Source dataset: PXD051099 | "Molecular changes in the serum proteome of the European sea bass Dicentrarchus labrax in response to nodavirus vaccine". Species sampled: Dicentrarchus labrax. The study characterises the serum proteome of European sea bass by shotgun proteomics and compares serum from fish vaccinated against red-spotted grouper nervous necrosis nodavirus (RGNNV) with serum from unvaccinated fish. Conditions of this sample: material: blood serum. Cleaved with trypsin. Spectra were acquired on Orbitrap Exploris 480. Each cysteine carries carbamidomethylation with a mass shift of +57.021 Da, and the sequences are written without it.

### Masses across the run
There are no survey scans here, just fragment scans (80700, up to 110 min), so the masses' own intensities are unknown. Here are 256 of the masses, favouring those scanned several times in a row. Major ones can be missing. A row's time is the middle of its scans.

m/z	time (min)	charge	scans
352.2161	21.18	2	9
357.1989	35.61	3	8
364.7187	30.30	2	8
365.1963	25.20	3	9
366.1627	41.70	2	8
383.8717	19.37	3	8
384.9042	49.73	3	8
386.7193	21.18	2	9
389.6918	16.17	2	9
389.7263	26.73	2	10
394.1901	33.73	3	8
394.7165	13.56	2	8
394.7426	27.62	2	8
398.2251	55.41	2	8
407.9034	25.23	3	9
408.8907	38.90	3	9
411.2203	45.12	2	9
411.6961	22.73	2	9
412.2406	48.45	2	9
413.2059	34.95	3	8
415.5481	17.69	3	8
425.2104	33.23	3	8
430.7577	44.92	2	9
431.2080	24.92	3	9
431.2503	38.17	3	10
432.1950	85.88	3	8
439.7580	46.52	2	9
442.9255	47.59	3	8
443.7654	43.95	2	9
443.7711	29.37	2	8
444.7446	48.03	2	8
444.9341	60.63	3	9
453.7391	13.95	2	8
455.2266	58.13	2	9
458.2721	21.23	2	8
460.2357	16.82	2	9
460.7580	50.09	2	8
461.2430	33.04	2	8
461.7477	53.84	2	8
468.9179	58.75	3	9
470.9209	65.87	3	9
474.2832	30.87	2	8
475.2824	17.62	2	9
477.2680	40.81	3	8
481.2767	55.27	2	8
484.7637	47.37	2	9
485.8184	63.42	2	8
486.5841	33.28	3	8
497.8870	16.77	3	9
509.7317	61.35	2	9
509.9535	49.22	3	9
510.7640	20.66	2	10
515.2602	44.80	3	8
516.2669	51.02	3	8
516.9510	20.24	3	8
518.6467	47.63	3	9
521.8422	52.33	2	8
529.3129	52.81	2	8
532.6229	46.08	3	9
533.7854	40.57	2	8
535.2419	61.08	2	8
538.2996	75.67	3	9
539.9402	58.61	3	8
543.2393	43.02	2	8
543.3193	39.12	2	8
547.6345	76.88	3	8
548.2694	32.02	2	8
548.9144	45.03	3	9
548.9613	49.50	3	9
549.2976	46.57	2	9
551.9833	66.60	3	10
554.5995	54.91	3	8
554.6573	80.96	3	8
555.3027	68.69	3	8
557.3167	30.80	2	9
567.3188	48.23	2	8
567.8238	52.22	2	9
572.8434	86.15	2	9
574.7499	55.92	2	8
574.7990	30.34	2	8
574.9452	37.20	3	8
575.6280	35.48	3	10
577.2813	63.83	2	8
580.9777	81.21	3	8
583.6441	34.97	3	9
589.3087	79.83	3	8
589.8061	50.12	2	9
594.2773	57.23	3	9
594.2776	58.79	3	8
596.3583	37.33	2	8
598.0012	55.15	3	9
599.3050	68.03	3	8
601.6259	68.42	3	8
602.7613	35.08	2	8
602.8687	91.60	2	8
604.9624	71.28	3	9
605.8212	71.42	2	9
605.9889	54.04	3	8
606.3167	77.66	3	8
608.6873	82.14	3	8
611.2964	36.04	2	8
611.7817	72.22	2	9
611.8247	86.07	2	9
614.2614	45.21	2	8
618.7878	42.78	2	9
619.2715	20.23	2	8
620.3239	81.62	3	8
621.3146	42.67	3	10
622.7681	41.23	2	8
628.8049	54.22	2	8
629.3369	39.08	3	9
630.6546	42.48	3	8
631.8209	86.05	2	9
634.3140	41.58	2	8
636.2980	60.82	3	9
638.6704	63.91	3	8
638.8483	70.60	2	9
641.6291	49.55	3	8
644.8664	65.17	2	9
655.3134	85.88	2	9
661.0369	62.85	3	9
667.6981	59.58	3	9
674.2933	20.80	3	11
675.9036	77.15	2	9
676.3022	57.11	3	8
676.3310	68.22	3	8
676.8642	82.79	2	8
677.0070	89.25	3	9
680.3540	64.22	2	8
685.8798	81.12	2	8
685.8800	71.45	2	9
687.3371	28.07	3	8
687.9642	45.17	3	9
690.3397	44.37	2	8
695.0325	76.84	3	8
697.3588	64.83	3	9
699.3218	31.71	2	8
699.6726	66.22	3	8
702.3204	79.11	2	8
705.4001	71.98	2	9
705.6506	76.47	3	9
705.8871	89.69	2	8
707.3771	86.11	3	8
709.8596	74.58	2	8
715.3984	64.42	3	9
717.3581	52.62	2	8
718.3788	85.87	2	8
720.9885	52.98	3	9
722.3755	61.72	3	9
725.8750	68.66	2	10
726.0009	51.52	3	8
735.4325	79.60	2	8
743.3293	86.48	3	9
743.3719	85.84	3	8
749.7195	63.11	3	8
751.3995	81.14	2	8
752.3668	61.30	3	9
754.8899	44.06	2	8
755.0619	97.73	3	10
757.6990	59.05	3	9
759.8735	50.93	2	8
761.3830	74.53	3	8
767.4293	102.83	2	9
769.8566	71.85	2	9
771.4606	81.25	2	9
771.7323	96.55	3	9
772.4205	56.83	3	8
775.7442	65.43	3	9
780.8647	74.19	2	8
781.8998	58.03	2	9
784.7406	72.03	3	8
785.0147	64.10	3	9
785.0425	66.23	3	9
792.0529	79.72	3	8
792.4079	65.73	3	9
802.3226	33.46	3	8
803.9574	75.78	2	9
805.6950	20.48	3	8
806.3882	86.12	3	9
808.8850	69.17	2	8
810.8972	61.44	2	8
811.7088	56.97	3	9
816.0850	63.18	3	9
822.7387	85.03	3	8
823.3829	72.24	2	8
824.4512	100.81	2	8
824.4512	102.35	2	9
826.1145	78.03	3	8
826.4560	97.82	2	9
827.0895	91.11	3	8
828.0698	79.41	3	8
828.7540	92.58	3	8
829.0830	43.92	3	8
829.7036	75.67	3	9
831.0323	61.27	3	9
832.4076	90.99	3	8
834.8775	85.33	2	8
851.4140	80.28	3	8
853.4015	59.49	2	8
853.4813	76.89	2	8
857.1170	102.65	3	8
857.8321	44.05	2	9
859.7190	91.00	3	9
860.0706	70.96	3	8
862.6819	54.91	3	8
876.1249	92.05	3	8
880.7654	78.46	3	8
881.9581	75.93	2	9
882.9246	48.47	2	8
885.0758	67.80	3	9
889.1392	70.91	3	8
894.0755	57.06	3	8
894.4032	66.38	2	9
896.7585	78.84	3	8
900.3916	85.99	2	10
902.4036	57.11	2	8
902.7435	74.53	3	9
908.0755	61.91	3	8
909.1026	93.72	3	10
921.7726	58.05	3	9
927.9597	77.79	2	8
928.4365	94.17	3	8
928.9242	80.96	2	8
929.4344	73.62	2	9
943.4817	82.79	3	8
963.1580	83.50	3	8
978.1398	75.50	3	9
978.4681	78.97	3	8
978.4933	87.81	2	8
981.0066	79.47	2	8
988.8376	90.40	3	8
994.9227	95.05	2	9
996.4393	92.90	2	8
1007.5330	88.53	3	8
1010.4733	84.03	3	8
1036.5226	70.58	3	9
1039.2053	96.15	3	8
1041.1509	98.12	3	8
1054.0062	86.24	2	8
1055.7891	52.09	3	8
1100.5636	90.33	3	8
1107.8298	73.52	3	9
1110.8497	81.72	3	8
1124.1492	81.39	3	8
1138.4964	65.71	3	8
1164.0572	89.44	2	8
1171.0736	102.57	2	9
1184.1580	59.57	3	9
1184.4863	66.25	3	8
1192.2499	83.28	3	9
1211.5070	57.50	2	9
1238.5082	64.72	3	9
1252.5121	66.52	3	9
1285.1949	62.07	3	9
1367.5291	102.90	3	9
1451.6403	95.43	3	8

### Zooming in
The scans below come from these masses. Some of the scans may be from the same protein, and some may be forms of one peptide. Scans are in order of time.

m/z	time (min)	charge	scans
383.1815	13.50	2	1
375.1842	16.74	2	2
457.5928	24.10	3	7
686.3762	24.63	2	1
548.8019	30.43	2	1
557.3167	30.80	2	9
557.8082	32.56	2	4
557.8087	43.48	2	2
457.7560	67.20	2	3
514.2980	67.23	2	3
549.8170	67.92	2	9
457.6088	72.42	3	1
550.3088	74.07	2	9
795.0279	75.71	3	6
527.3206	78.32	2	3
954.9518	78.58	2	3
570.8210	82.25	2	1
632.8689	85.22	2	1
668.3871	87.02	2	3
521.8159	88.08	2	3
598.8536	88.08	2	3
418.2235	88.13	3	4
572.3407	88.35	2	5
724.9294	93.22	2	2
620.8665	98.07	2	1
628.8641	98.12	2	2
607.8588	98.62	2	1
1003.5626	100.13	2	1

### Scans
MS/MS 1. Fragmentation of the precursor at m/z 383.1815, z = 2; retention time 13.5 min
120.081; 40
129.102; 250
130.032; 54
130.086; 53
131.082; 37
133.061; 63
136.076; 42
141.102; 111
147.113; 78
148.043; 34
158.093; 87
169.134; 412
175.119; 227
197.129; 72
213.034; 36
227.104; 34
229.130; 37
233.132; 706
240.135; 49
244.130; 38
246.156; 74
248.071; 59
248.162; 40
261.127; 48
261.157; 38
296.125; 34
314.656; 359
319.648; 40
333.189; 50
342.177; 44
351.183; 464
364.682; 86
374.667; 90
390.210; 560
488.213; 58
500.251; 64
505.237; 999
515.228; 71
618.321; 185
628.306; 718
Peak assignments: 175.119 is y1, 246.156 is y2, 333.189 is y3, 390.210 is y4, 505.237 is y5, 618.321 is y6, 261.127 is b2, 158.093 is y1-NH3, 229.130 is y2-NH3, 488.213 is y5-NH3, 197.129 is b2-CH4SO, 233.132 is a2, 351.183 is parent-CH4SO++, 374.667 is parent-NH3++
Possible peptides:
  M[Oxidation]IDGSAR: very high, 99%
Protein: Alpha-2-macroglobulin (LOC127362165, A0A8P4G730)

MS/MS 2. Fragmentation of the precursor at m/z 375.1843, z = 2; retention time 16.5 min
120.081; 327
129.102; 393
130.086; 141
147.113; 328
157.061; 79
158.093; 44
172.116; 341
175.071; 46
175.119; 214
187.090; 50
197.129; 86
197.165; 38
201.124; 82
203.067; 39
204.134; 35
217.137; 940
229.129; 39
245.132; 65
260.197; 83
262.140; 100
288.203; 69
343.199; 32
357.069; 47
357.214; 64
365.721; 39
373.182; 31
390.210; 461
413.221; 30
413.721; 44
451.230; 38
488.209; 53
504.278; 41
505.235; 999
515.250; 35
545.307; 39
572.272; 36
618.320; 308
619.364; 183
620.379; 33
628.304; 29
Relative to scan 1, this peptide measures about 15.99 Da lighter. Shared peaks include that scan's y1, y4, y5 and y6. Moved by the same mass: that scan's b2 to 245.132.
Peak assignments: 175.119 is y1, 390.210 is y4, 505.235 is y5, 618.320 is y6, 245.132 is b2, 158.093 is y1-NH3, 229.129 is y2-NH3, 373.182 is y4-NH3, 488.209 is y5-NH3, 217.137 is a2
Possible peptides:
  MIDGSAR: very high, 98%
Protein: Alpha-2-macroglobulin (LOC127362165, A0A8P4G730)

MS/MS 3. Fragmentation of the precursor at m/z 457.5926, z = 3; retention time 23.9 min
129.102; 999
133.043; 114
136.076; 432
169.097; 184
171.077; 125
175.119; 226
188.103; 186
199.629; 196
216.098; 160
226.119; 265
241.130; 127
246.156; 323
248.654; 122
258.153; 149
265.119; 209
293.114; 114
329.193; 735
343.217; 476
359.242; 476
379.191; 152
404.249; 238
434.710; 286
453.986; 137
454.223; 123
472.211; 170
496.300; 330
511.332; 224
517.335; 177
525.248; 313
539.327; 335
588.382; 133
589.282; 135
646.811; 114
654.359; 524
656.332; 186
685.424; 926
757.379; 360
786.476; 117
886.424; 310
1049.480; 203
Peak assignments: 404.249 is y3, 517.335 is y4, 588.382 is y5, 685.424 is y6, 343.217 is y6++, 786.476 is y7, 216.098 is b2, 472.211 is b4, 129.102 is y1-H2O, 188.103 is a2
Possible peptides:
  NTQQLTPAIKEK: very high, 99%
Protein: Alpha-2-macroglobulin (LOC127362165, A0A8P4G730)

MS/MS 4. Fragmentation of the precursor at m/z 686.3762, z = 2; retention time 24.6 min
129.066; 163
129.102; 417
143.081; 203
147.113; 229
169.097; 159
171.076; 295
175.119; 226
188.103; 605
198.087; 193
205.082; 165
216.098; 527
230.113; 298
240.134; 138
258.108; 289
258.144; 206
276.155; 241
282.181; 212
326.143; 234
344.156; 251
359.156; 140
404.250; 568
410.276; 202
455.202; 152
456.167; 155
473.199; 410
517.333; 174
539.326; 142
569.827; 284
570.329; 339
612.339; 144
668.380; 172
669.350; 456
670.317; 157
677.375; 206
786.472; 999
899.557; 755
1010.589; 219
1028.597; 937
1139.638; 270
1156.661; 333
Compared with scan 3, this peptide measures about 0.98 Da heavier. Recurring here: scan 3's b2, y3, y4 and y7. Shifted by that mass: scan 3's b4 to 473.199.
Peak assignments: 147.113 is y1, 276.155 is y2, 404.250 is y3, 517.333 is y4, 786.472 is y7, 899.557 is y8, 1028.597 is y9, 1156.661 is y10, 216.098 is b2, 344.156 is b3, 473.199 is b4, 129.102 is y1-H2O, 258.144 is y2-H2O, 1010.589 is y9-H2O, 1139.638 is y10-NH3, 569.827 is y10-H2O++, 198.087 is b2-H2O, 326.143 is b3-H2O, 456.167 is b4-NH3, 188.103 is a2, 677.375 is parent-H2O++, 169.097 is internal PA, 230.113 is internal TQ, 258.108 is internal QQ[Deamidated], 282.181 is internal PAI, 359.156 is internal TQQ[Deamidated], 410.276 is internal PAIK, 570.329 is y10-H2O++ isotope
Possible peptides:
  NTQQ[Deamidated]LTPAIKEK: very high, 99%
Protein: Alpha-2-macroglobulin (LOC127362165, A0A8P4G730)

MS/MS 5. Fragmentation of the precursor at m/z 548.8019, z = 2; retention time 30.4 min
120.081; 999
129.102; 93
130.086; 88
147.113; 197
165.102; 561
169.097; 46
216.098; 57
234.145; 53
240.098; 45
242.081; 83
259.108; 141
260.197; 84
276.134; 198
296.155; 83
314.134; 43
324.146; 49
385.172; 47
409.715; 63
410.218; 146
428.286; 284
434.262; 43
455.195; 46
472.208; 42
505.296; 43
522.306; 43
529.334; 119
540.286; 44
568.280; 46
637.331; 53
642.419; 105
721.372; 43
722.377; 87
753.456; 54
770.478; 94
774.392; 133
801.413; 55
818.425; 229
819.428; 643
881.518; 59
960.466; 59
Peak assignments: 147.113 is y1, 260.197 is y2, 428.286 is y4, 529.334 is y5, 642.419 is y6, 770.478 is y7, 216.098 is b2, 129.102 is y1-H2O, 130.086 is y1-NH3, 753.456 is y7-NH3, 540.286 is parent-NH3++
Possible peptides:
  NTQ[Ammonia-loss]QLTPAIK: moderate, 65%
  something else: very low, 35%
Protein: Alpha-2-macroglobulin (LOC127362165, A0A8P4G730), if the peptide is right

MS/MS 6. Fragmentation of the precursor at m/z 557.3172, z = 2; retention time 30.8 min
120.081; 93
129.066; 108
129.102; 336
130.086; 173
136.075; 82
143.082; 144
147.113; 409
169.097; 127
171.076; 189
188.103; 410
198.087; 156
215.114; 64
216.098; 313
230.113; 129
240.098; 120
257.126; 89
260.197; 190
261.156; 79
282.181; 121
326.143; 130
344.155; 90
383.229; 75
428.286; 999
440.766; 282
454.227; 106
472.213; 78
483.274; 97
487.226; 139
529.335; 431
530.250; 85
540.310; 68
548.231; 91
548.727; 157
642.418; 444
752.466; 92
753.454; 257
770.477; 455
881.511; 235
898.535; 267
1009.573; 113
Relative to scan 3, this peptide measures about 257.14 Da lighter. The peaks in common include scan 3's b2 and b4. Shifted by that mass: scan 3's y3 to 147.113 (y1 here), y4 to 260.197 (y2 here), y6 to 428.286 (y4 here), y7 to 529.335 (y5 here).
Peak assignments: 147.113 is y1, 260.197 is y2, 428.286 is y4, 529.335 is y5, 642.418 is y6, 770.477 is y7, 898.535 is y8, 216.098 is b2, 344.155 is b3, 472.213 is b4, 129.102 is y1-H2O, 130.086 is y1-NH3, 752.466 is y7-H2O, 753.454 is y7-NH3, 881.511 is y8-NH3, 440.766 is y8-H2O++, 198.087 is b2-H2O, 326.143 is b3-H2O, 188.103 is a2, 169.097 is internal PA, 230.113 is internal TQ, 257.126 is internal QQ, 282.181 is internal PAI, 383.229 is internal LTPA
Possible peptides:
  NTQQLTPAIK: very high, 99%
Protein: Alpha-2-macroglobulin (LOC127362165, A0A8P4G730)

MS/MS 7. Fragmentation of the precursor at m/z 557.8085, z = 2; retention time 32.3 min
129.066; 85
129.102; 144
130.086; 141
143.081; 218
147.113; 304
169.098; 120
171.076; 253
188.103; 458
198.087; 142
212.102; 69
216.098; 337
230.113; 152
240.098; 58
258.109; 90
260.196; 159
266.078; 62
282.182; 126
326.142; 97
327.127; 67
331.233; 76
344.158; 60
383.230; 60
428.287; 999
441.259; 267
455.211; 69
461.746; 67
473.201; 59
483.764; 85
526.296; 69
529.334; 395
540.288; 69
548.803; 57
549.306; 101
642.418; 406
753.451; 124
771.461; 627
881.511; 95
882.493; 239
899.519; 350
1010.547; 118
Against scan 6, this peptide measures about 0.98 Da heavier. The peaks in common include that scan's b2, b3, y1, y2, y4, y5 and y6. Moved by the same mass: scan 6's b4 to 473.201, y7 to 771.461, y8 to 899.519.
Peak assignments: 147.113 is y1, 260.196 is y2, 331.233 is y3, 428.287 is y4, 529.334 is y5, 642.418 is y6, 771.461 is y7, 899.519 is y8, 216.098 is b2, 344.158 is b3, 473.201 is b4, 129.102 is y1-H2O, 130.086 is y1-NH3, 753.451 is y7-H2O, 881.511 is y8-H2O, 882.493 is y8-NH3, 441.259 is y8-H2O++, 198.087 is b2-H2O, 326.142 is b3-H2O, 327.127 is b3-NH3, 188.103 is a2, 548.803 is parent-H2O++, 169.098 is internal PA, 212.102 is internal TQ-H2O, 230.113 is internal TQ, 258.109 is internal QQ[Deamidated], 282.182 is internal PAI, 383.230 is internal LTPA
Possible peptides:
  NTQQ[Deamidated]LTPAIK: very high, 99%
Protein: Alpha-2-macroglobulin (LOC127362165, A0A8P4G730)

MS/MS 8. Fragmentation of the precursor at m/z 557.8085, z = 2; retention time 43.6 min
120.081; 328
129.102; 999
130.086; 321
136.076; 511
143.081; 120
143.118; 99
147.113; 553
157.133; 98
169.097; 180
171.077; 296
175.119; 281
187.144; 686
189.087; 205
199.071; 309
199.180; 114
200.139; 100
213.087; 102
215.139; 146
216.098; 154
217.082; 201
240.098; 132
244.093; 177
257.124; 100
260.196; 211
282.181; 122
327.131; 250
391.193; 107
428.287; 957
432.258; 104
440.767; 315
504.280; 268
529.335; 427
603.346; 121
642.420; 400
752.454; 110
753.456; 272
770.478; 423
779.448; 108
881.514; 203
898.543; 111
The same precursor as scan 7, but 11 min later. A modification may sit on another residue here, which would move the fragments between the two sites. Shared peaks include that scan's y1, y2, y4, y5 and y6.
Peak assignments: 147.113 is y1, 260.196 is y2, 428.287 is y4, 529.335 is y5, 642.420 is y6, 770.478 is y7, 898.543 is y8, 217.082 is b2, 129.102 is y1-H2O, 130.086 is y1-NH3, 753.456 is y7-NH3, 881.514 is y8-NH3, 440.767 is y8-H2O++, 199.071 is b2-H2O, 327.131 is b3-H2O, 189.087 is a2, 169.097 is internal PA, 187.144 is internal LT-CO, 215.139 is internal LT, 257.124 is internal QQ, 282.181 is internal PAI
Possible peptides:
  N[Deamidated]TQQLTPAIK: very high, 98%
Protein: Alpha-2-macroglobulin (LOC127362165, A0A8P4G730)

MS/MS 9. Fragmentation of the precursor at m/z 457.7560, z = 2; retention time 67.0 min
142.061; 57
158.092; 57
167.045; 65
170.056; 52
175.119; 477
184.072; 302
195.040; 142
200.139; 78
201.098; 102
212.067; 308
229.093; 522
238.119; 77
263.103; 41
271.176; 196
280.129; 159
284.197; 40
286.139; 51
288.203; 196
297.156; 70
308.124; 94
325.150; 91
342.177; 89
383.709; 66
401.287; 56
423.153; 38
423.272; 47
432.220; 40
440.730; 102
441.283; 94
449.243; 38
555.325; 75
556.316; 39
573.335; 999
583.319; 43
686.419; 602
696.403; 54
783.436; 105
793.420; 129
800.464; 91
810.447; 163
Peak assignments: 175.119 is y1, 288.203 is y2, 401.287 is y3, 573.335 is y5, 686.419 is y6, 800.464 is y7, 229.093 is b2, 342.177 is b3, 158.092 is y1-NH3, 271.176 is y2-NH3, 441.283 is y4-NH3, 555.325 is y5-H2O, 783.436 is y7-NH3, 212.067 is b2-NH3, 325.150 is b3-NH3, 201.098 is a2, 449.243 is parent-NH3++, 284.197 is internal GLL, 286.139 is internal LDG
Possible peptides:
  NNLDGLLR: very high, 99%
Protein: Alpha-2-macroglobulin (LOC127362165, A0A8P4G730)

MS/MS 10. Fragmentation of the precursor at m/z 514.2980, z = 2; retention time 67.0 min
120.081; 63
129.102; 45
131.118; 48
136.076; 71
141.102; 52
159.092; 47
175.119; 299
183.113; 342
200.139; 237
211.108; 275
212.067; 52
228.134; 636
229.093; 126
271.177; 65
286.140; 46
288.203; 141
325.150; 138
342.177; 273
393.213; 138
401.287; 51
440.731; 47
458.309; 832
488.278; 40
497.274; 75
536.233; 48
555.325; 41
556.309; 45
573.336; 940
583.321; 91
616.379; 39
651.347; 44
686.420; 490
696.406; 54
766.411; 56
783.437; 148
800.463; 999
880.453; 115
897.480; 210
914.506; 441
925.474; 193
Compared with scan 9, this peptide measures about 113.08 Da heavier. Recurring here: that scan's y1, y2, y3, y5, y6 and y7. Shifted by that mass: that scan's b2 to 342.177 (b3 here).
Peak assignments: 175.119 is y1, 288.203 is y2, 401.287 is y3, 458.309 is y4, 573.336 is y5, 686.420 is y6, 800.463 is y7, 914.506 is y8, 228.134 is b2, 342.177 is b3, 271.177 is y2-NH3, 555.325 is y5-H2O, 556.309 is y5-NH3, 783.437 is y7-NH3, 897.480 is y8-NH3, 211.108 is b2-NH3, 325.150 is b3-NH3, 200.139 is a2, 229.093 is internal NN, 286.140 is internal LDG
Possible peptides:
  LNNLDGLLR: very high, 99%
Protein: Alpha-2-macroglobulin (LOC127362165, A0A8P4G730)

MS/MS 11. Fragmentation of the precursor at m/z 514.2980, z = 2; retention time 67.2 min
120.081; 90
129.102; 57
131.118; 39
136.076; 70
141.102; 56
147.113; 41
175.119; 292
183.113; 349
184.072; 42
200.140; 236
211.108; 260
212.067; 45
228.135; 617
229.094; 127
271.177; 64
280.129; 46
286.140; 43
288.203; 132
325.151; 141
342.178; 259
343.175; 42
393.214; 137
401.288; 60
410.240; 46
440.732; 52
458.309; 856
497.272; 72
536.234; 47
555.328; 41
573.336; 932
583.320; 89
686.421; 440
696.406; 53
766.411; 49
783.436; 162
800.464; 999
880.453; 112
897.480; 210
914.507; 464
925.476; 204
Same precursor as scan 10 and at about the same time. Shared peaks include scan 10's y1, y2, y3, y4, y5, y6, y7 and y8.
Peak assignments: 175.119 is y1, 288.203 is y2, 401.288 is y3, 458.309 is y4, 573.336 is y5, 686.421 is y6, 800.464 is y7, 914.507 is y8, 228.135 is b2, 342.178 is b3, 271.177 is y2-NH3, 555.328 is y5-H2O, 783.436 is y7-NH3, 897.480 is y8-NH3, 211.108 is b2-NH3, 325.151 is b3-NH3, 200.140 is a2, 229.094 is internal NN, 286.140 is internal LDG
Possible peptides:
  LNNLDGLLR: very high, 99%
Protein: Alpha-2-macroglobulin (LOC127362165, A0A8P4G730)

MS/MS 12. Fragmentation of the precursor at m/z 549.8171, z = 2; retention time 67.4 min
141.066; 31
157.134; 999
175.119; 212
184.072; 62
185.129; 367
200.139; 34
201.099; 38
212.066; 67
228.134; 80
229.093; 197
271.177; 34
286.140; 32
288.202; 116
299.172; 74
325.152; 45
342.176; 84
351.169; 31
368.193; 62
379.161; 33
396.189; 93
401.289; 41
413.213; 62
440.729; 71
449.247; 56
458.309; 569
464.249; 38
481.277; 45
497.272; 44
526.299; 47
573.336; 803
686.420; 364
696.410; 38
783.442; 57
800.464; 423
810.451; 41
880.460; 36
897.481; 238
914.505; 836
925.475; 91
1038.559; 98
Compared with scan 10, the neutral mass is about 71.04 Da heavier. Shared peaks include that scan's y1, y2, y3, y4, y5, y6, y7 and y8. Shifted by that mass: that scan's b2 to 299.172 (b3 here), b3 to 413.213 (b4 here).
Peak assignments: 175.119 is y1, 288.202 is y2, 401.289 is y3, 458.309 is y4, 573.336 is y5, 686.420 is y6, 800.464 is y7, 914.505 is y8, 185.129 is b2, 299.172 is b3, 413.213 is b4, 526.299 is b5, 783.442 is y7-NH3, 897.481 is y8-NH3, 449.247 is y8-NH3++, 396.189 is b4-NH3, 157.134 is a2, 271.177 is a3, 200.139 is internal LN-CO, 201.099 is internal NN-CO, 228.134 is internal LN, 229.093 is internal NN, 286.140 is internal LDG, 342.176 is internal LNN
Possible peptides:
  ALNNLDGLLR: very high, 99%
Protein: Alpha-2-macroglobulin (LOC127362165, A0A8P4G730)

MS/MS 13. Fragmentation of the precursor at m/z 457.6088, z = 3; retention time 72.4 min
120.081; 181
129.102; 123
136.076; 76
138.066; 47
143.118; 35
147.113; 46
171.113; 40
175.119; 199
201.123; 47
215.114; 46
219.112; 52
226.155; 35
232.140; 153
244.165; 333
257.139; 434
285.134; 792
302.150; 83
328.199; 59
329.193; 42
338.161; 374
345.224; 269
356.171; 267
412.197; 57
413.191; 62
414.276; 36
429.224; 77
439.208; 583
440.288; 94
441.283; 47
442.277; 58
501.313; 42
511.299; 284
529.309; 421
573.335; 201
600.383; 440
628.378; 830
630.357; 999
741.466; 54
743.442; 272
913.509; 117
Peak assignments: 175.119 is y1, 232.140 is y2, 345.224 is y3, 573.335 is y5, 630.357 is y6, 743.442 is y7, 329.193 is b3, 442.277 is b4, 529.309 is b5, 628.378 is b6, 741.466 is b7, 913.509 is b9, 215.114 is y2-NH3, 328.199 is y3-NH3, 441.283 is y4-NH3, 511.299 is b5-H2O, 501.313 is a5, 600.383 is a6, 143.118 is internal LG-CO, 171.113 is internal LG, 201.123 is internal LS
Possible peptides:
  RATLSVLGDILGR: very high, 99%
Protein: Alpha-2-macroglobulin (LOC127362165, A0A8P4G730)

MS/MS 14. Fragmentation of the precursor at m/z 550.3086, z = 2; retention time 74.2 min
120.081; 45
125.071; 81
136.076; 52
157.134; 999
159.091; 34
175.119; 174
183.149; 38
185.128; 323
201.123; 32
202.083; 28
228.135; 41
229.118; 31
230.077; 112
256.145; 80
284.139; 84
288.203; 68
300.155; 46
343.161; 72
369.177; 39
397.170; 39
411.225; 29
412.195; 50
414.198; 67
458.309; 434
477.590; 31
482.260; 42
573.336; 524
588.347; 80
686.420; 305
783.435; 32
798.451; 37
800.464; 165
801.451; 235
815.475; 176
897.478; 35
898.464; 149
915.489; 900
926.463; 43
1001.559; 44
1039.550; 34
Relative to scan 12, this peptide measures about 0.98 Da heavier. Shared peaks include that scan's b2, y1, y2, y4, y5, y6 and y7. Shifted by that mass: that scan's b3 to 300.155, b4 to 414.198, y8 to 915.489.
Peak assignments: 175.119 is y1, 288.203 is y2, 458.309 is y4, 573.336 is y5, 686.420 is y6, 800.464 is y7, 915.489 is y8, 185.128 is b2, 300.155 is b3, 414.198 is b4, 783.435 is y7-NH3, 897.478 is y8-H2O, 898.464 is y8-NH3, 397.170 is b4-NH3, 157.134 is a2, 201.123 is internal LN[Deamidated]-CO, 202.083 is internal N[Deamidated]N-CO, 228.135 is internal NL, 229.118 is internal LN[Deamidated], 230.077 is internal N[Deamidated]N, 343.161 is internal LN[Deamidated]N
Possible peptides:
  ALN[Deamidated]NLDGLLR: very high, 98%
Protein: Alpha-2-macroglobulin (LOC127362165, A0A8P4G730)

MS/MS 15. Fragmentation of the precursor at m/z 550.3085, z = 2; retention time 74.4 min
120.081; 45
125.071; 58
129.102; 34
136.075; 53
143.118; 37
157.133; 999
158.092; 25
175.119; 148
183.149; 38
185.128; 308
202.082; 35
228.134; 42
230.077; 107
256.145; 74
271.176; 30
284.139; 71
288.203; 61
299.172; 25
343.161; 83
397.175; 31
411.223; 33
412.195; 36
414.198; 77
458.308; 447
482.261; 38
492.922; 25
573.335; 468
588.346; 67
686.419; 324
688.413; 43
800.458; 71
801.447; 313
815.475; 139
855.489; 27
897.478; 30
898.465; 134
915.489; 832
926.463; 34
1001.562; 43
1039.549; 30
Same precursor as scan 14 and at about the same time. A modification may sit on another residue here, which would move the fragments between the two sites. Recurring here: scan 14's b2, b4, y1, y2, y4, y5, y6 and y8.
Peak assignments: 175.119 is y1, 288.203 is y2, 458.308 is y4, 573.335 is y5, 686.419 is y6, 801.447 is y7, 915.489 is y8, 185.128 is b2, 299.172 is b3, 414.198 is b4, 158.092 is y1-NH3, 897.478 is y8-H2O, 898.465 is y8-NH3, 397.175 is b4-NH3, 157.133 is a2, 271.176 is a3, 202.082 is internal NN[Deamidated]-CO, 228.134 is internal LN, 230.077 is internal NN[Deamidated], 343.161 is internal LNN[Deamidated]
Possible peptides:
  ALNN[Deamidated]LDGLLR: high, 95%
Protein: Alpha-2-macroglobulin (LOC127362165, A0A8P4G730)

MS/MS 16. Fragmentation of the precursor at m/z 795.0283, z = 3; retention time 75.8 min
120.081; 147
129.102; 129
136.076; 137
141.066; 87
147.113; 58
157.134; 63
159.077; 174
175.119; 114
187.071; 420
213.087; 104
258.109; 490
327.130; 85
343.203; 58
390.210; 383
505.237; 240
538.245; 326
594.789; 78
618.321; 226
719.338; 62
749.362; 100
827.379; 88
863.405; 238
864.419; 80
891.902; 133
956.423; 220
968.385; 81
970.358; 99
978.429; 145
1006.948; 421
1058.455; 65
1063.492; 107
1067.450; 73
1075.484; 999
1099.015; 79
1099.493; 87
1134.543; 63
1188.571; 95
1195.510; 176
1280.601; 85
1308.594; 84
Against scan 2, the neutral mass is about 1633.71 Da heavier. Recurring here: scan 2's y1, y4, y5 and y6.
Peak assignments: 175.119 is y1, 390.210 is y4, 505.237 is y5, 618.321 is y6, 749.362 is y7, 863.405 is y8, 978.429 is y9, 1075.484 is y10, 538.245 is y10++, 1188.571 is y11, 594.789 is y11++, 827.379 is y15++, 891.902 is y16++, 956.423 is y17++, 1006.948 is y18++, 1063.492 is y19++, 1099.015 is y20++, 187.071 is b2, 258.109 is b3, 968.385 is b9, 1067.450 is b10, 1195.510 is b11, 1308.594 is b12, 1058.455 is y10-NH3, 159.077 is a2, 1280.601 is a12, 213.087 is internal PD, 327.130 is internal PDN
Possible peptides:
  GEALTEETDVQLPDNMIDGSAR and a sodium ion in place of a proton (+21.982 Da), position not fixed by the fragments: high, 90%
Protein: Alpha-2-macroglobulin (LOC127362165, A0A8P4G730)

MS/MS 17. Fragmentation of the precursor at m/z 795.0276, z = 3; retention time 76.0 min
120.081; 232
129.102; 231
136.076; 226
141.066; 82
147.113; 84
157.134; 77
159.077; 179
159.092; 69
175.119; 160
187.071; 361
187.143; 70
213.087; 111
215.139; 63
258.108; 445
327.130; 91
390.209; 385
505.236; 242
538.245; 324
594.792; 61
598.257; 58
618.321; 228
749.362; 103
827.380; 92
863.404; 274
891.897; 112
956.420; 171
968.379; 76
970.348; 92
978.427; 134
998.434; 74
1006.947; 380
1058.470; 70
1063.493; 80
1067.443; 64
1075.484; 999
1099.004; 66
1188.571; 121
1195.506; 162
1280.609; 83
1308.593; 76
The same precursor as scan 16 and at about the same time. The peaks in common include that scan's y11, y11++, y15++, y16++, y17++, y18++, y19++ and y20++.
Peak assignments: 175.119 is y1, 390.209 is y4, 505.236 is y5, 618.321 is y6, 749.362 is y7, 863.404 is y8, 978.427 is y9, 1075.484 is y10, 538.245 is y10++, 1188.571 is y11, 594.792 is y11++, 827.380 is y15++, 891.897 is y16++, 956.420 is y17++, 1006.947 is y18++, 1063.493 is y19++, 1099.004 is y20++, 187.071 is b2, 258.108 is b3, 968.379 is b9, 1067.443 is b10, 1195.506 is b11, 1308.593 is b12, 998.434 is y18-NH3++, 159.077 is a2, 187.143 is internal LT-CO, 213.087 is internal PD, 215.139 is internal LT, 327.130 is internal PDN
Possible peptides:
  GEALTEETDVQLPDNMIDGSAR with a sodium ion in place of a proton (+21.982 Da); the site is not settled: high, 90%
Protein: Alpha-2-macroglobulin (LOC127362165, A0A8P4G730)

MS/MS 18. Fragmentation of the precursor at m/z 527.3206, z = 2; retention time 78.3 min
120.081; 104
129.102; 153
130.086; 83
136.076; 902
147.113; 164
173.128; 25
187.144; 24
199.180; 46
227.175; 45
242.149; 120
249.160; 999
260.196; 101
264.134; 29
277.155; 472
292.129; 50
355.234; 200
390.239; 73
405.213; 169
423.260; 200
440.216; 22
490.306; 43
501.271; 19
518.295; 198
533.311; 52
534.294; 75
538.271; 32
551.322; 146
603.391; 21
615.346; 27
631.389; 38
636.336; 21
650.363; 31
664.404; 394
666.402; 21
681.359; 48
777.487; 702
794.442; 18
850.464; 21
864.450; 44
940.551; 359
Peak assignments: 147.113 is y1, 260.196 is y2, 423.260 is y3, 551.322 is y4, 664.404 is y5, 777.487 is y6, 940.551 is y7, 277.155 is b2, 390.239 is b3, 794.442 is b6, 129.102 is y1-H2O, 130.086 is y1-NH3, 533.311 is y4-H2O, 534.294 is y4-NH3, 249.160 is a2, 199.180 is internal IL-CO, 227.175 is internal IL, 242.149 is internal LQ, 264.134 is internal QY-CO, 292.129 is internal QY, 355.234 is internal ILQ, 405.213 is internal LQY, 518.295 is internal YILQ, 136.076 is immonium Y
Possible peptides:
  IYILQYLK: very high, 99%
Protein: Alpha-2-macroglobulin (LOC127362165, A0A8P4G730)

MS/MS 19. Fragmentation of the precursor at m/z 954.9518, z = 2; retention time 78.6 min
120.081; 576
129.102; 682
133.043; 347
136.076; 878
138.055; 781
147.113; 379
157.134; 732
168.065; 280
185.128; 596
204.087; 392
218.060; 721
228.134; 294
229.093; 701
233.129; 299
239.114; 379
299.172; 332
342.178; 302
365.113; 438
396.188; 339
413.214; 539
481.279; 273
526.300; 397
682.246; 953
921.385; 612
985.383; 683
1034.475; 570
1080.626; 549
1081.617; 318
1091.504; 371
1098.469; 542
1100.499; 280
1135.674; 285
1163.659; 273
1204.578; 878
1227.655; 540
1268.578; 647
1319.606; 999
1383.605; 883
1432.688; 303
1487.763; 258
Relative to scan 12, this peptide measures about 810.27 Da heavier. Shared peaks include that scan's b2, b3, b4 and b5. Moved by the same mass: scan 12's y1 to 985.383 (y8 here), y2 to 1098.469 (y9 here), y4 to 1268.578 (y11 here), y5 to 1383.605 (y12 here).
Peak assignments: 365.113 is y3, 682.246 is y6, 985.383 is y8, 1098.469 is y9, 1268.578 is y11, 1383.605 is y12, 185.128 is b2, 299.172 is b3, 413.214 is b4, 526.300 is b5, 1080.626 is b10, 1227.655 is b11, 1487.763 is b13, 921.385 is y8-CH4SO, 1034.475 is y9-CH4SO, 1204.578 is y11-CH4SO, 1319.606 is y12-CH4SO, 1432.688 is y13-CH4SO, 396.188 is b4-NH3, 1163.659 is b11-CH4SO, 157.134 is a2, 218.060 is internal GC, 228.134 is internal LN, 229.093 is internal NN, 342.178 is internal LNN, 133.043 is immonium C(cam), 136.076 is immonium Y
Possible peptides:
  ALNNLDGLLRM[Oxidation]PYGCGE: very high, 99%
Protein: Alpha-2-macroglobulin (LOC127362165, A0A8P4G730)

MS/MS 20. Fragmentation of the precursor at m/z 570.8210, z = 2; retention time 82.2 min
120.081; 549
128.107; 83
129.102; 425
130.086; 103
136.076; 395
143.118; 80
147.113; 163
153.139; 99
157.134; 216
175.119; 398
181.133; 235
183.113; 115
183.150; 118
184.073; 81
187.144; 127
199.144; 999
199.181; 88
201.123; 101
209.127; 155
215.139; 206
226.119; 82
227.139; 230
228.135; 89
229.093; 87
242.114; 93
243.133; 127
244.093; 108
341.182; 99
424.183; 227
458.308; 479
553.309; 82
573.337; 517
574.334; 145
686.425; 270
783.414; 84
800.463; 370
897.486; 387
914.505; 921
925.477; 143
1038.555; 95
Against scan 12, this peptide measures about 42.01 Da heavier. The peaks in common include that scan's y1, y4, y5, y6, y7 and y8. Moved by the same mass: that scan's b2 to 227.139, b3 to 341.182.
Peak assignments: 175.119 is y1, 458.308 is y4, 573.337 is y5, 686.425 is y6, 800.463 is y7, 914.505 is y8, 227.139 is b2, 341.182 is b3, 897.486 is y8-NH3, 209.127 is b2-H2O, 199.144 is a2, 228.135 is internal LN, 229.093 is internal NN
Possible peptides:
  [Acetyl]-ALNNLDGLLR: high, 85%
  something else: very low, 15%
Protein: Alpha-2-macroglobulin (LOC127362165, A0A8P4G730)

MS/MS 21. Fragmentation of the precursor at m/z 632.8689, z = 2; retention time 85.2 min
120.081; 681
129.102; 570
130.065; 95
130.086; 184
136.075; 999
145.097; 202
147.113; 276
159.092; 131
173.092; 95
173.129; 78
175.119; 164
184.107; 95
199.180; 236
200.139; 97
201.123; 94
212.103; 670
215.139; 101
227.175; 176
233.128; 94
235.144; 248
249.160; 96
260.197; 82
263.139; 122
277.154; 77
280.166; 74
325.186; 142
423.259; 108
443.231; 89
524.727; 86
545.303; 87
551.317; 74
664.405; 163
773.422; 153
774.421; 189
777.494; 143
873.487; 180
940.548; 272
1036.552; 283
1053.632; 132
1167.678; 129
Compared with scan 18, the neutral mass is about 211.10 Da heavier. Shared peaks include scan 18's y1, y2, y3, y4, y5 and y7.
Peak assignments: 147.113 is y1, 260.197 is y2, 423.259 is y3, 551.317 is y4, 664.405 is y5, 940.548 is y7, 1053.632 is y8, 1167.678 is y9, 212.103 is b2, 325.186 is b3, 129.102 is y1-H2O, 130.086 is y1-NH3, 184.107 is a2, 199.180 is internal IL-CO, 227.175 is internal IL, 249.160 is internal IY-CO, 277.154 is internal IY, 136.075 is immonium Y
Possible peptides:
  PNIYILQYLK: very high, 99%
Protein: Alpha-2-macroglobulin (LOC127362165, A0A8P4G730)

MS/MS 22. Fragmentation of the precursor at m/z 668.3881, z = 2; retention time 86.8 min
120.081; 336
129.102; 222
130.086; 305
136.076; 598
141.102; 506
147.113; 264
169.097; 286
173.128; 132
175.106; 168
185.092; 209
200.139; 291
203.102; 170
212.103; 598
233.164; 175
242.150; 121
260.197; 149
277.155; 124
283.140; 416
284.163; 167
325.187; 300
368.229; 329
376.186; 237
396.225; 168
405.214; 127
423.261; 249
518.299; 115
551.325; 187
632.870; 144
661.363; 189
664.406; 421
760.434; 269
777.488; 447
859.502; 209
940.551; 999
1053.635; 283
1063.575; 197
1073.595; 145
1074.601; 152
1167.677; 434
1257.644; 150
Against scan 21, the neutral mass is about 71.04 Da heavier. Shared peaks include scan 21's y1, y2, y3, y4, y5, y7, y8 and y9. Shifted by that mass: that scan's b2 to 283.140 (b3 here), b3 to 396.225 (b4 here).
Peak assignments: 147.113 is y1, 260.197 is y2, 423.261 is y3, 551.325 is y4, 664.406 is y5, 777.488 is y6, 940.551 is y7, 1053.635 is y8, 1167.677 is y9, 632.870 is y10++, 169.097 is b2, 283.140 is b3, 396.225 is b4, 129.102 is y1-H2O, 130.086 is y1-NH3, 141.102 is a2, 368.229 is a4, 212.103 is internal PN, 242.150 is internal LQ, 277.155 is internal IY, 325.187 is internal PNI, 405.214 is internal LQY, 518.299 is internal YILQ, 136.076 is immonium Y
Possible peptides:
  APNIYILQYLK: very high, 99%
Protein: Alpha-2-macroglobulin (LOC127362165, A0A8P4G730)

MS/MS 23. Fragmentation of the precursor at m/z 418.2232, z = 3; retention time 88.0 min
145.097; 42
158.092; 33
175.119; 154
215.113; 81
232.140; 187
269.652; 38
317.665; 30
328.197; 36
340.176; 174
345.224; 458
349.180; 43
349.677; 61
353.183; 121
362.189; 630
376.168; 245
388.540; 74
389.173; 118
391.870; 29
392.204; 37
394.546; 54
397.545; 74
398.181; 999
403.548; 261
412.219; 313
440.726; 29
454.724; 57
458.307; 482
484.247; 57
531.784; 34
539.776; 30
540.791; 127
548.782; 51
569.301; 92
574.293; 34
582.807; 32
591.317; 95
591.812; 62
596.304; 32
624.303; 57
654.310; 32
Against scan 13, this peptide measures about 118.16 Da lighter. Recurring here: that scan's y1, y2 and y3.
Peak assignments: 175.119 is y1, 232.140 is y2, 345.224 is y3, 458.307 is y4, 484.247 is y9++, 540.791 is y10++, 591.317 is y11++, 394.546 is y11+++, 158.092 is y1-NH3, 215.113 is y2-NH3, 328.197 is y3-NH3, 531.784 is y10-H2O++, 582.807 is y11-NH3++, 145.097 is a2, 412.219 is parent-H2O+++
Possible peptides:
  ATLSVLGDILGR with a calcium ion in place of two protons (+37.947 Da) (unlocalised): high, 90%
Protein: Alpha-2-macroglobulin (LOC127362165, A0A8P4G730)

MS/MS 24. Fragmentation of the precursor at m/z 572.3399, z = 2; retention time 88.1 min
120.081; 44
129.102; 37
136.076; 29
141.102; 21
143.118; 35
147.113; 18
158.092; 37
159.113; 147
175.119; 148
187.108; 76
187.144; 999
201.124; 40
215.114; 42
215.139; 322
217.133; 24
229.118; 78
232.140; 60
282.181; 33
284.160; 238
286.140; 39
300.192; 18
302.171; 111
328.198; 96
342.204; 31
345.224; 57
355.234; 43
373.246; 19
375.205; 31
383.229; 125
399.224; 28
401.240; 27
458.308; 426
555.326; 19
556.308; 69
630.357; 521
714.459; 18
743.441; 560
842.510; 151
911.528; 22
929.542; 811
Relative to scan 13, this peptide measures about 227.14 Da lighter. Shared peaks include that scan's y1, y2, y3, y6 and y7. Shifted by that mass: scan 13's b4 to 215.139 (b2 here), b5 to 302.171 (b3 here), b6 to 401.240 (b4 here).
Peak assignments: 175.119 is y1, 232.140 is y2, 345.224 is y3, 458.308 is y4, 630.357 is y6, 743.441 is y7, 842.510 is y8, 929.542 is y9, 215.139 is b2, 302.171 is b3, 401.240 is b4, 158.092 is y1-NH3, 215.114 is y2-NH3, 328.198 is y3-NH3, 555.326 is y5-H2O, 556.308 is y5-NH3, 911.528 is y9-H2O, 284.160 is b3-H2O, 383.229 is b4-H2O, 187.144 is a2, 373.246 is a4, 159.113 is internal SV-CO, 187.108 is internal SV, 201.124 is internal LS, 229.118 is internal DI, 282.181 is internal LSV-H2O, 286.140 is internal LGD, 300.192 is internal LSV, 342.204 is internal DIL, 399.224 is internal LGDI
Possible peptides:
  TLSVLGDILGR: very high, 99%
Protein: Alpha-2-macroglobulin (LOC127362165, A0A8P4G730)

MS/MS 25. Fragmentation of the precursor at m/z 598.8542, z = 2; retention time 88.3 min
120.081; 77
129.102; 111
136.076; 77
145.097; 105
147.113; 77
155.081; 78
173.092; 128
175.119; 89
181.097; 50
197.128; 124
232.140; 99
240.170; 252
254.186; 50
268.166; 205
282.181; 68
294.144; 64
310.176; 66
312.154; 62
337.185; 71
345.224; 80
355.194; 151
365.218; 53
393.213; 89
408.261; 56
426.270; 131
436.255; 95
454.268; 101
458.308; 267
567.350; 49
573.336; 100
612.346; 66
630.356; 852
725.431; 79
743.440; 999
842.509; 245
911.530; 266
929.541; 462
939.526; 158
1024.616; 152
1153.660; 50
Against scan 24, the neutral mass is about 53.03 Da heavier. Recurring here: that scan's y1, y2, y3, y4, y6, y7 and y8. Shifted by that mass: scan 24's b3 to 355.194 (b4 here), b4 to 454.268 (b5 here).
Peak assignments: 175.119 is y1, 232.140 is y2, 345.224 is y3, 458.308 is y4, 573.336 is y5, 630.356 is y6, 743.440 is y7, 842.509 is y8, 911.530 is y9, 1024.616 is y10, 173.092 is b2, 355.194 is b4, 454.268 is b5, 567.350 is b6, 612.346 is y6-H2O, 725.431 is y7-H2O, 155.081 is b2-H2O, 268.166 is b3-H2O, 337.185 is b4-H2O, 436.255 is b5-H2O, 145.097 is a2, 426.270 is a5, 282.181 is internal LS[Dehydrated]V
Possible peptides:
  ATLS[Dehydrated]VLGDILGR: high, 85%
  something else: very low, 15%
Protein: Alpha-2-macroglobulin (LOC127362165, A0A8P4G730)

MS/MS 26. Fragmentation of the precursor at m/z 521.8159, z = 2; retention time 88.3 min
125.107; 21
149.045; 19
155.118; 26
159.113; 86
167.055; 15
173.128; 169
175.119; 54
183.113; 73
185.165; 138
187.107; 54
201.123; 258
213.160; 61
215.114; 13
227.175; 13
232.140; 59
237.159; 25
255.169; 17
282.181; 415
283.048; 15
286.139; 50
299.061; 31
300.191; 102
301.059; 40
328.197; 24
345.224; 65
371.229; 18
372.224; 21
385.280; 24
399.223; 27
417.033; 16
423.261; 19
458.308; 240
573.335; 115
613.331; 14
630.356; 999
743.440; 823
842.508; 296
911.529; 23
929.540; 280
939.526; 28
Against scan 24, this peptide measures about 101.05 Da lighter. Recurring here: that scan's y1, y2, y3, y4, y6, y7, y8 and y9. Moved by the same mass: that scan's b3 to 201.123 (b2 here), b4 to 300.191 (b3 here).
Peak assignments: 175.119 is y1, 232.140 is y2, 345.224 is y3, 458.308 is y4, 573.335 is y5, 630.356 is y6, 743.440 is y7, 372.224 is y7++, 842.508 is y8, 929.540 is y9, 201.123 is b2, 300.191 is b3, 215.114 is y2-NH3, 328.197 is y3-NH3, 613.331 is y6-NH3, 911.529 is y9-H2O, 183.113 is b2-H2O, 282.181 is b3-H2O, 173.128 is a2, 159.113 is internal SV-CO, 185.165 is internal VL-CO, 187.107 is internal SV, 213.160 is internal VL, 227.175 is internal IL, 286.139 is internal LGD, 399.223 is internal LGDI
Possible peptides:
  LSVLGDILGR: very high, 99%
Protein: Alpha-2-macroglobulin (LOC127362165, A0A8P4G730)

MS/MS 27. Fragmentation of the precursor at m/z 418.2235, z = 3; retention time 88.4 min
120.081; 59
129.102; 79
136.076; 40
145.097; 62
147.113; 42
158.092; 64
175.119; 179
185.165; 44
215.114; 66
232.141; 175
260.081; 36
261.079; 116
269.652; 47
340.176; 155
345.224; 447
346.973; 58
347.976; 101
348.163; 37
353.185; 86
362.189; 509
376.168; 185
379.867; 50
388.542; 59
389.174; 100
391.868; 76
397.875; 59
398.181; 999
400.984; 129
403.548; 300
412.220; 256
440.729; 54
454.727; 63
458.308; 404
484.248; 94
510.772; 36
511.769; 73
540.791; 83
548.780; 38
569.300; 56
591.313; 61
The same precursor as scan 23 and at about the same time. Recurring here: scan 23's y1, y2, y3, y4, y9++, y10++ and y11++.
Peak assignments: 175.119 is y1, 232.141 is y2, 345.224 is y3, 458.308 is y4, 440.729 is y8++, 484.248 is y9++, 540.791 is y10++, 591.313 is y11++, 158.092 is y1-NH3, 215.114 is y2-NH3, 145.097 is a2, 412.220 is parent-H2O+++
Possible peptides:
  ATLSVLGDILGR and a calcium ion in place of two protons (+37.947 Da), position not fixed by the fragments: high, 90%
Protein: Alpha-2-macroglobulin (LOC127362165, A0A8P4G730)

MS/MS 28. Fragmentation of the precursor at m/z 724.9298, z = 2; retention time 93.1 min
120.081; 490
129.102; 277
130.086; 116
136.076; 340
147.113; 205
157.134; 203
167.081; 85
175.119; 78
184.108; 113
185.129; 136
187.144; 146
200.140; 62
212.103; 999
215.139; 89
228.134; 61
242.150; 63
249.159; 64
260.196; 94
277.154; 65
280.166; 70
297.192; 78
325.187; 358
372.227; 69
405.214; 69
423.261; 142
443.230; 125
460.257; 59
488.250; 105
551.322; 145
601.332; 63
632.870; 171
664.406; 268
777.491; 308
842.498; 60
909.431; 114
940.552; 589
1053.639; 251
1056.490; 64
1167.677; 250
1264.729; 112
Compared with scan 22, the neutral mass is about 113.08 Da heavier. The peaks in common include scan 22's y3, y4, y5, y6, y7, y8, y9 and y10++.
Peak assignments: 147.113 is y1, 260.196 is y2, 423.261 is y3, 551.322 is y4, 664.406 is y5, 777.491 is y6, 940.552 is y7, 1053.639 is y8, 1167.677 is y9, 1264.729 is y10, 632.870 is y10++, 185.129 is b2, 129.102 is y1-H2O, 130.086 is y1-NH3, 157.134 is a2, 184.108 is internal PN-CO, 200.140 is internal NI-CO, 212.103 is internal PN, 228.134 is internal NI, 242.150 is internal LQ, 249.159 is internal IY-CO, 277.154 is internal IY, 325.187 is internal PNI, 405.214 is internal LQY, 488.250 is internal PNIY, 601.332 is internal PNIYI, 136.076 is immonium Y
Possible peptides:
  LAPNIYILQYLK: very high, 99%
Protein: Alpha-2-macroglobulin (LOC127362165, A0A8P4G730)

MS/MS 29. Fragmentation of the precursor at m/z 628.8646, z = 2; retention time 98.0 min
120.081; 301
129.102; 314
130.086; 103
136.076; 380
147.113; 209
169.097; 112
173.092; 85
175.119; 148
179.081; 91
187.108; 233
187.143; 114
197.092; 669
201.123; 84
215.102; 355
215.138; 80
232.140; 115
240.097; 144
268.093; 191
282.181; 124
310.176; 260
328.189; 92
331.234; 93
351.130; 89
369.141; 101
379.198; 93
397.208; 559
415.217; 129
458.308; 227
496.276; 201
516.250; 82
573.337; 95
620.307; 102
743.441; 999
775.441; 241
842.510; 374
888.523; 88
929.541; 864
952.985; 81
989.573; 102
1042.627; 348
Compared with scan 27, the neutral mass is about 4.07 Da heavier. The peaks in common include scan 27's y1, y2 and y4.
Peak assignments: 175.119 is y1, 232.140 is y2, 458.308 is y4, 573.337 is y5, 743.441 is y7, 842.510 is y8, 929.541 is y9, 1042.627 is y10, 215.102 is b2, 328.189 is b3, 415.217 is b4, 197.092 is b2-H2O, 310.176 is b3-H2O, 397.208 is b4-H2O, 496.276 is b5-H2O, 187.108 is a2, 187.143 is internal TL-CO, 201.123 is internal LS, 215.138 is internal TL
Possible peptides:
  [Acetyl]-ATLSVLGDILGR: high, 90%
Protein: Alpha-2-macroglobulin (LOC127362165, A0A8P4G730)

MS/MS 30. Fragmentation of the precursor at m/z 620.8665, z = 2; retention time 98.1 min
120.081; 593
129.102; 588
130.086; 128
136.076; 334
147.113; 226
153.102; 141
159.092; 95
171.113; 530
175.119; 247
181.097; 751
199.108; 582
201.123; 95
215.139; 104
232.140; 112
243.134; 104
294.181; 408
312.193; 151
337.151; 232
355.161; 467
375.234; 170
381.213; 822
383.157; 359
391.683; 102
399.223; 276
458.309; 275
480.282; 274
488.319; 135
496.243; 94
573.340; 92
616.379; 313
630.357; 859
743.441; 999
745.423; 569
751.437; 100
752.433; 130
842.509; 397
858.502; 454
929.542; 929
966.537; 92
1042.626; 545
Compared with scan 23, this peptide measures about 11.93 Da lighter. The peaks in common include scan 23's y1, y2 and y4.
Peak assignments: 175.119 is y1, 232.140 is y2, 458.309 is y4, 573.340 is y5, 630.357 is y6, 743.441 is y7, 842.509 is y8, 929.542 is y9, 1042.626 is y10, 199.108 is b2, 312.193 is b3, 399.223 is b4, 181.097 is b2-H2O, 294.181 is b3-H2O, 381.213 is b4-H2O, 480.282 is b5-H2O, 171.113 is a2, 201.123 is internal LS, 215.139 is internal TL
Possible peptides:
  [Delta:H(2)C(2)]-ATLSVLGDILGR: high, 85%
  something else: very low, 15%
Protein: Alpha-2-macroglobulin (LOC127362165, A0A8P4G730)

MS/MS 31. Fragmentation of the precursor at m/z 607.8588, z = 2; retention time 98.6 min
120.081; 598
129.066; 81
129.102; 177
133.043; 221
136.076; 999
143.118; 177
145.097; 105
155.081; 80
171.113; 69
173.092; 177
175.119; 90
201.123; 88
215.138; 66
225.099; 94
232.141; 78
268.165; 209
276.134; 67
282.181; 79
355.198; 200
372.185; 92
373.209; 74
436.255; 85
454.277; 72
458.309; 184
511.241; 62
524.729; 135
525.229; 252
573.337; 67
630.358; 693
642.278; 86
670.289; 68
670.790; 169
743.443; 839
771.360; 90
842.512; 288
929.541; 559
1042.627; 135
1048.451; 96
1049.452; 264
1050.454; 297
Compared with scan 25, the neutral mass is about 18.01 Da heavier. Recurring here: that scan's b2, y1, y2, y4, y5, y6, y7 and y8. Shifted by that mass: that scan's b4 to 373.209, y9 to 929.541, y10 to 1042.627.
Peak assignments: 175.119 is y1, 232.141 is y2, 458.309 is y4, 573.337 is y5, 630.358 is y6, 743.443 is y7, 842.512 is y8, 929.541 is y9, 1042.627 is y10, 173.092 is b2, 373.209 is b4, 155.081 is b2-H2O, 268.165 is b3-H2O, 355.198 is b4-H2O, 145.097 is a2, 143.118 is internal LG-CO, 171.113 is internal LG, 201.123 is internal LS, 215.138 is internal TL
Possible peptides:
  ATLSVLGDILGR: very high, 99%
Protein: Alpha-2-macroglobulin (LOC127362165, A0A8P4G730)

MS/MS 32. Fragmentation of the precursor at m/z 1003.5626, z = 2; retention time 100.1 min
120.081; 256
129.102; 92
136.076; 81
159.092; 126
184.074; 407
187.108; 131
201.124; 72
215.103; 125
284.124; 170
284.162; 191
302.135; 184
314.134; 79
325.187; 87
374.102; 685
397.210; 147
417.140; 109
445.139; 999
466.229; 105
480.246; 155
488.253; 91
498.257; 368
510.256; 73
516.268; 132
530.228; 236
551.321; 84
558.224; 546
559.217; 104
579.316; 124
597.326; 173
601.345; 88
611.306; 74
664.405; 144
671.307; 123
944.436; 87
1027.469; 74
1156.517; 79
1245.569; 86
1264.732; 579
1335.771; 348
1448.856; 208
Relative to scan 28, this peptide measures about 557.27 Da heavier. The peaks in common include scan 28's y4, y5 and y10.
Peak assignments: 551.321 is y4, 664.405 is y5, 1264.732 is y10, 1335.771 is y11, 1448.856 is y12, 129.102 is y1-H2O, 136.076 is immonium Y
Possible peptides:
  QNMALLAPNIYILQYLK: moderate, 70%
  something else: very low, 30%
Protein: Alpha-2-macroglobulin (LOC127362165, A0A8P4G730), if the peptide is right

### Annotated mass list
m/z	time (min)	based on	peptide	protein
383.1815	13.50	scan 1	M[Oxidation]IDGSAR	Alpha-2-macroglobulin (A0A8P4G730)
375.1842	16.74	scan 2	MIDGSAR	Alpha-2-macroglobulin (A0A8P4G730)
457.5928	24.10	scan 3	NTQQLTPAIKEK	Alpha-2-macroglobulin (A0A8P4G730)
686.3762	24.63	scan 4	NTQQ[Deamidated]LTPAIKEK	Alpha-2-macroglobulin (A0A8P4G730)
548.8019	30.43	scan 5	NTQ[Ammonia-loss]QLTPAIK (uncertain)	Alpha-2-macroglobulin (A0A8P4G730), if the peptide is right
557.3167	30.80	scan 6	NTQQLTPAIK	Alpha-2-macroglobulin (A0A8P4G730)
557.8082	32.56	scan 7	NTQQ[Deamidated]LTPAIK	Alpha-2-macroglobulin (A0A8P4G730)
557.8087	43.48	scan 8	N[Deamidated]TQQLTPAIK	Alpha-2-macroglobulin (A0A8P4G730)
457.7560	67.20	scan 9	NNLDGLLR	Alpha-2-macroglobulin (A0A8P4G730)
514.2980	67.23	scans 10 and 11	LNNLDGLLR	Alpha-2-macroglobulin (A0A8P4G730)
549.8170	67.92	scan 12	ALNNLDGLLR	Alpha-2-macroglobulin (A0A8P4G730)
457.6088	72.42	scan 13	RATLSVLGDILGR	Alpha-2-macroglobulin (A0A8P4G730)
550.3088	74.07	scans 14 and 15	ALN[Deamidated]NLDGLLR	Alpha-2-macroglobulin (A0A8P4G730)
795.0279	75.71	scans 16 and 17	GEALTEETDVQLPDNMIDGSAR plus a sodium ion in place of a proton (+21.982 Da), site not determined	Alpha-2-macroglobulin (A0A8P4G730)
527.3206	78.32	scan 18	IYILQYLK	Alpha-2-macroglobulin (A0A8P4G730)
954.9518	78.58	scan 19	ALNNLDGLLRM[Oxidation]PYGCGE	Alpha-2-macroglobulin (A0A8P4G730)
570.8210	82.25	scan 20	[Acetyl]-ALNNLDGLLR	Alpha-2-macroglobulin (A0A8P4G730)
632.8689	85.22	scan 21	PNIYILQYLK	Alpha-2-macroglobulin (A0A8P4G730)
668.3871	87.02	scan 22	APNIYILQYLK	Alpha-2-macroglobulin (A0A8P4G730)
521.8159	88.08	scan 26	LSVLGDILGR	Alpha-2-macroglobulin (A0A8P4G730)
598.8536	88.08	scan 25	ATLS[Dehydrated]VLGDILGR	Alpha-2-macroglobulin (A0A8P4G730)
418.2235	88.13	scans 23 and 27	ATLSVLGDILGR and a calcium ion in place of two protons (+37.947 Da), position not fixed by the fragments	Alpha-2-macroglobulin (A0A8P4G730)
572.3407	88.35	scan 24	TLSVLGDILGR	Alpha-2-macroglobulin (A0A8P4G730)
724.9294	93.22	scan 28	LAPNIYILQYLK	Alpha-2-macroglobulin (A0A8P4G730)
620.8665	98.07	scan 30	[Delta:H(2)C(2)]-ATLSVLGDILGR	Alpha-2-macroglobulin (A0A8P4G730)
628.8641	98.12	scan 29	[Acetyl]-ATLSVLGDILGR	Alpha-2-macroglobulin (A0A8P4G730)
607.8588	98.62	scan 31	ATLSVLGDILGR	Alpha-2-macroglobulin (A0A8P4G730)
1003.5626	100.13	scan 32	QNMALLAPNIYILQYLK (uncertain)	Alpha-2-macroglobulin (A0A8P4G730), if the peptide is right

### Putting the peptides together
- Scans 1, 2, 3, 4, 6, 7, 8, 9, 10, 11, 12, 13, 14, 15, 16, 17, 18, 19, 20, 21, 22, 23, 24, 25, 26, 27, 28, 29, 30 and 31: 16 peptides of Alpha-2-macroglobulin (LOC127362165, A0A8P4G730). These scans cover residues 938-988 and 994-1017 of its 1460 residues. Scans 5 and 32 may belong here too.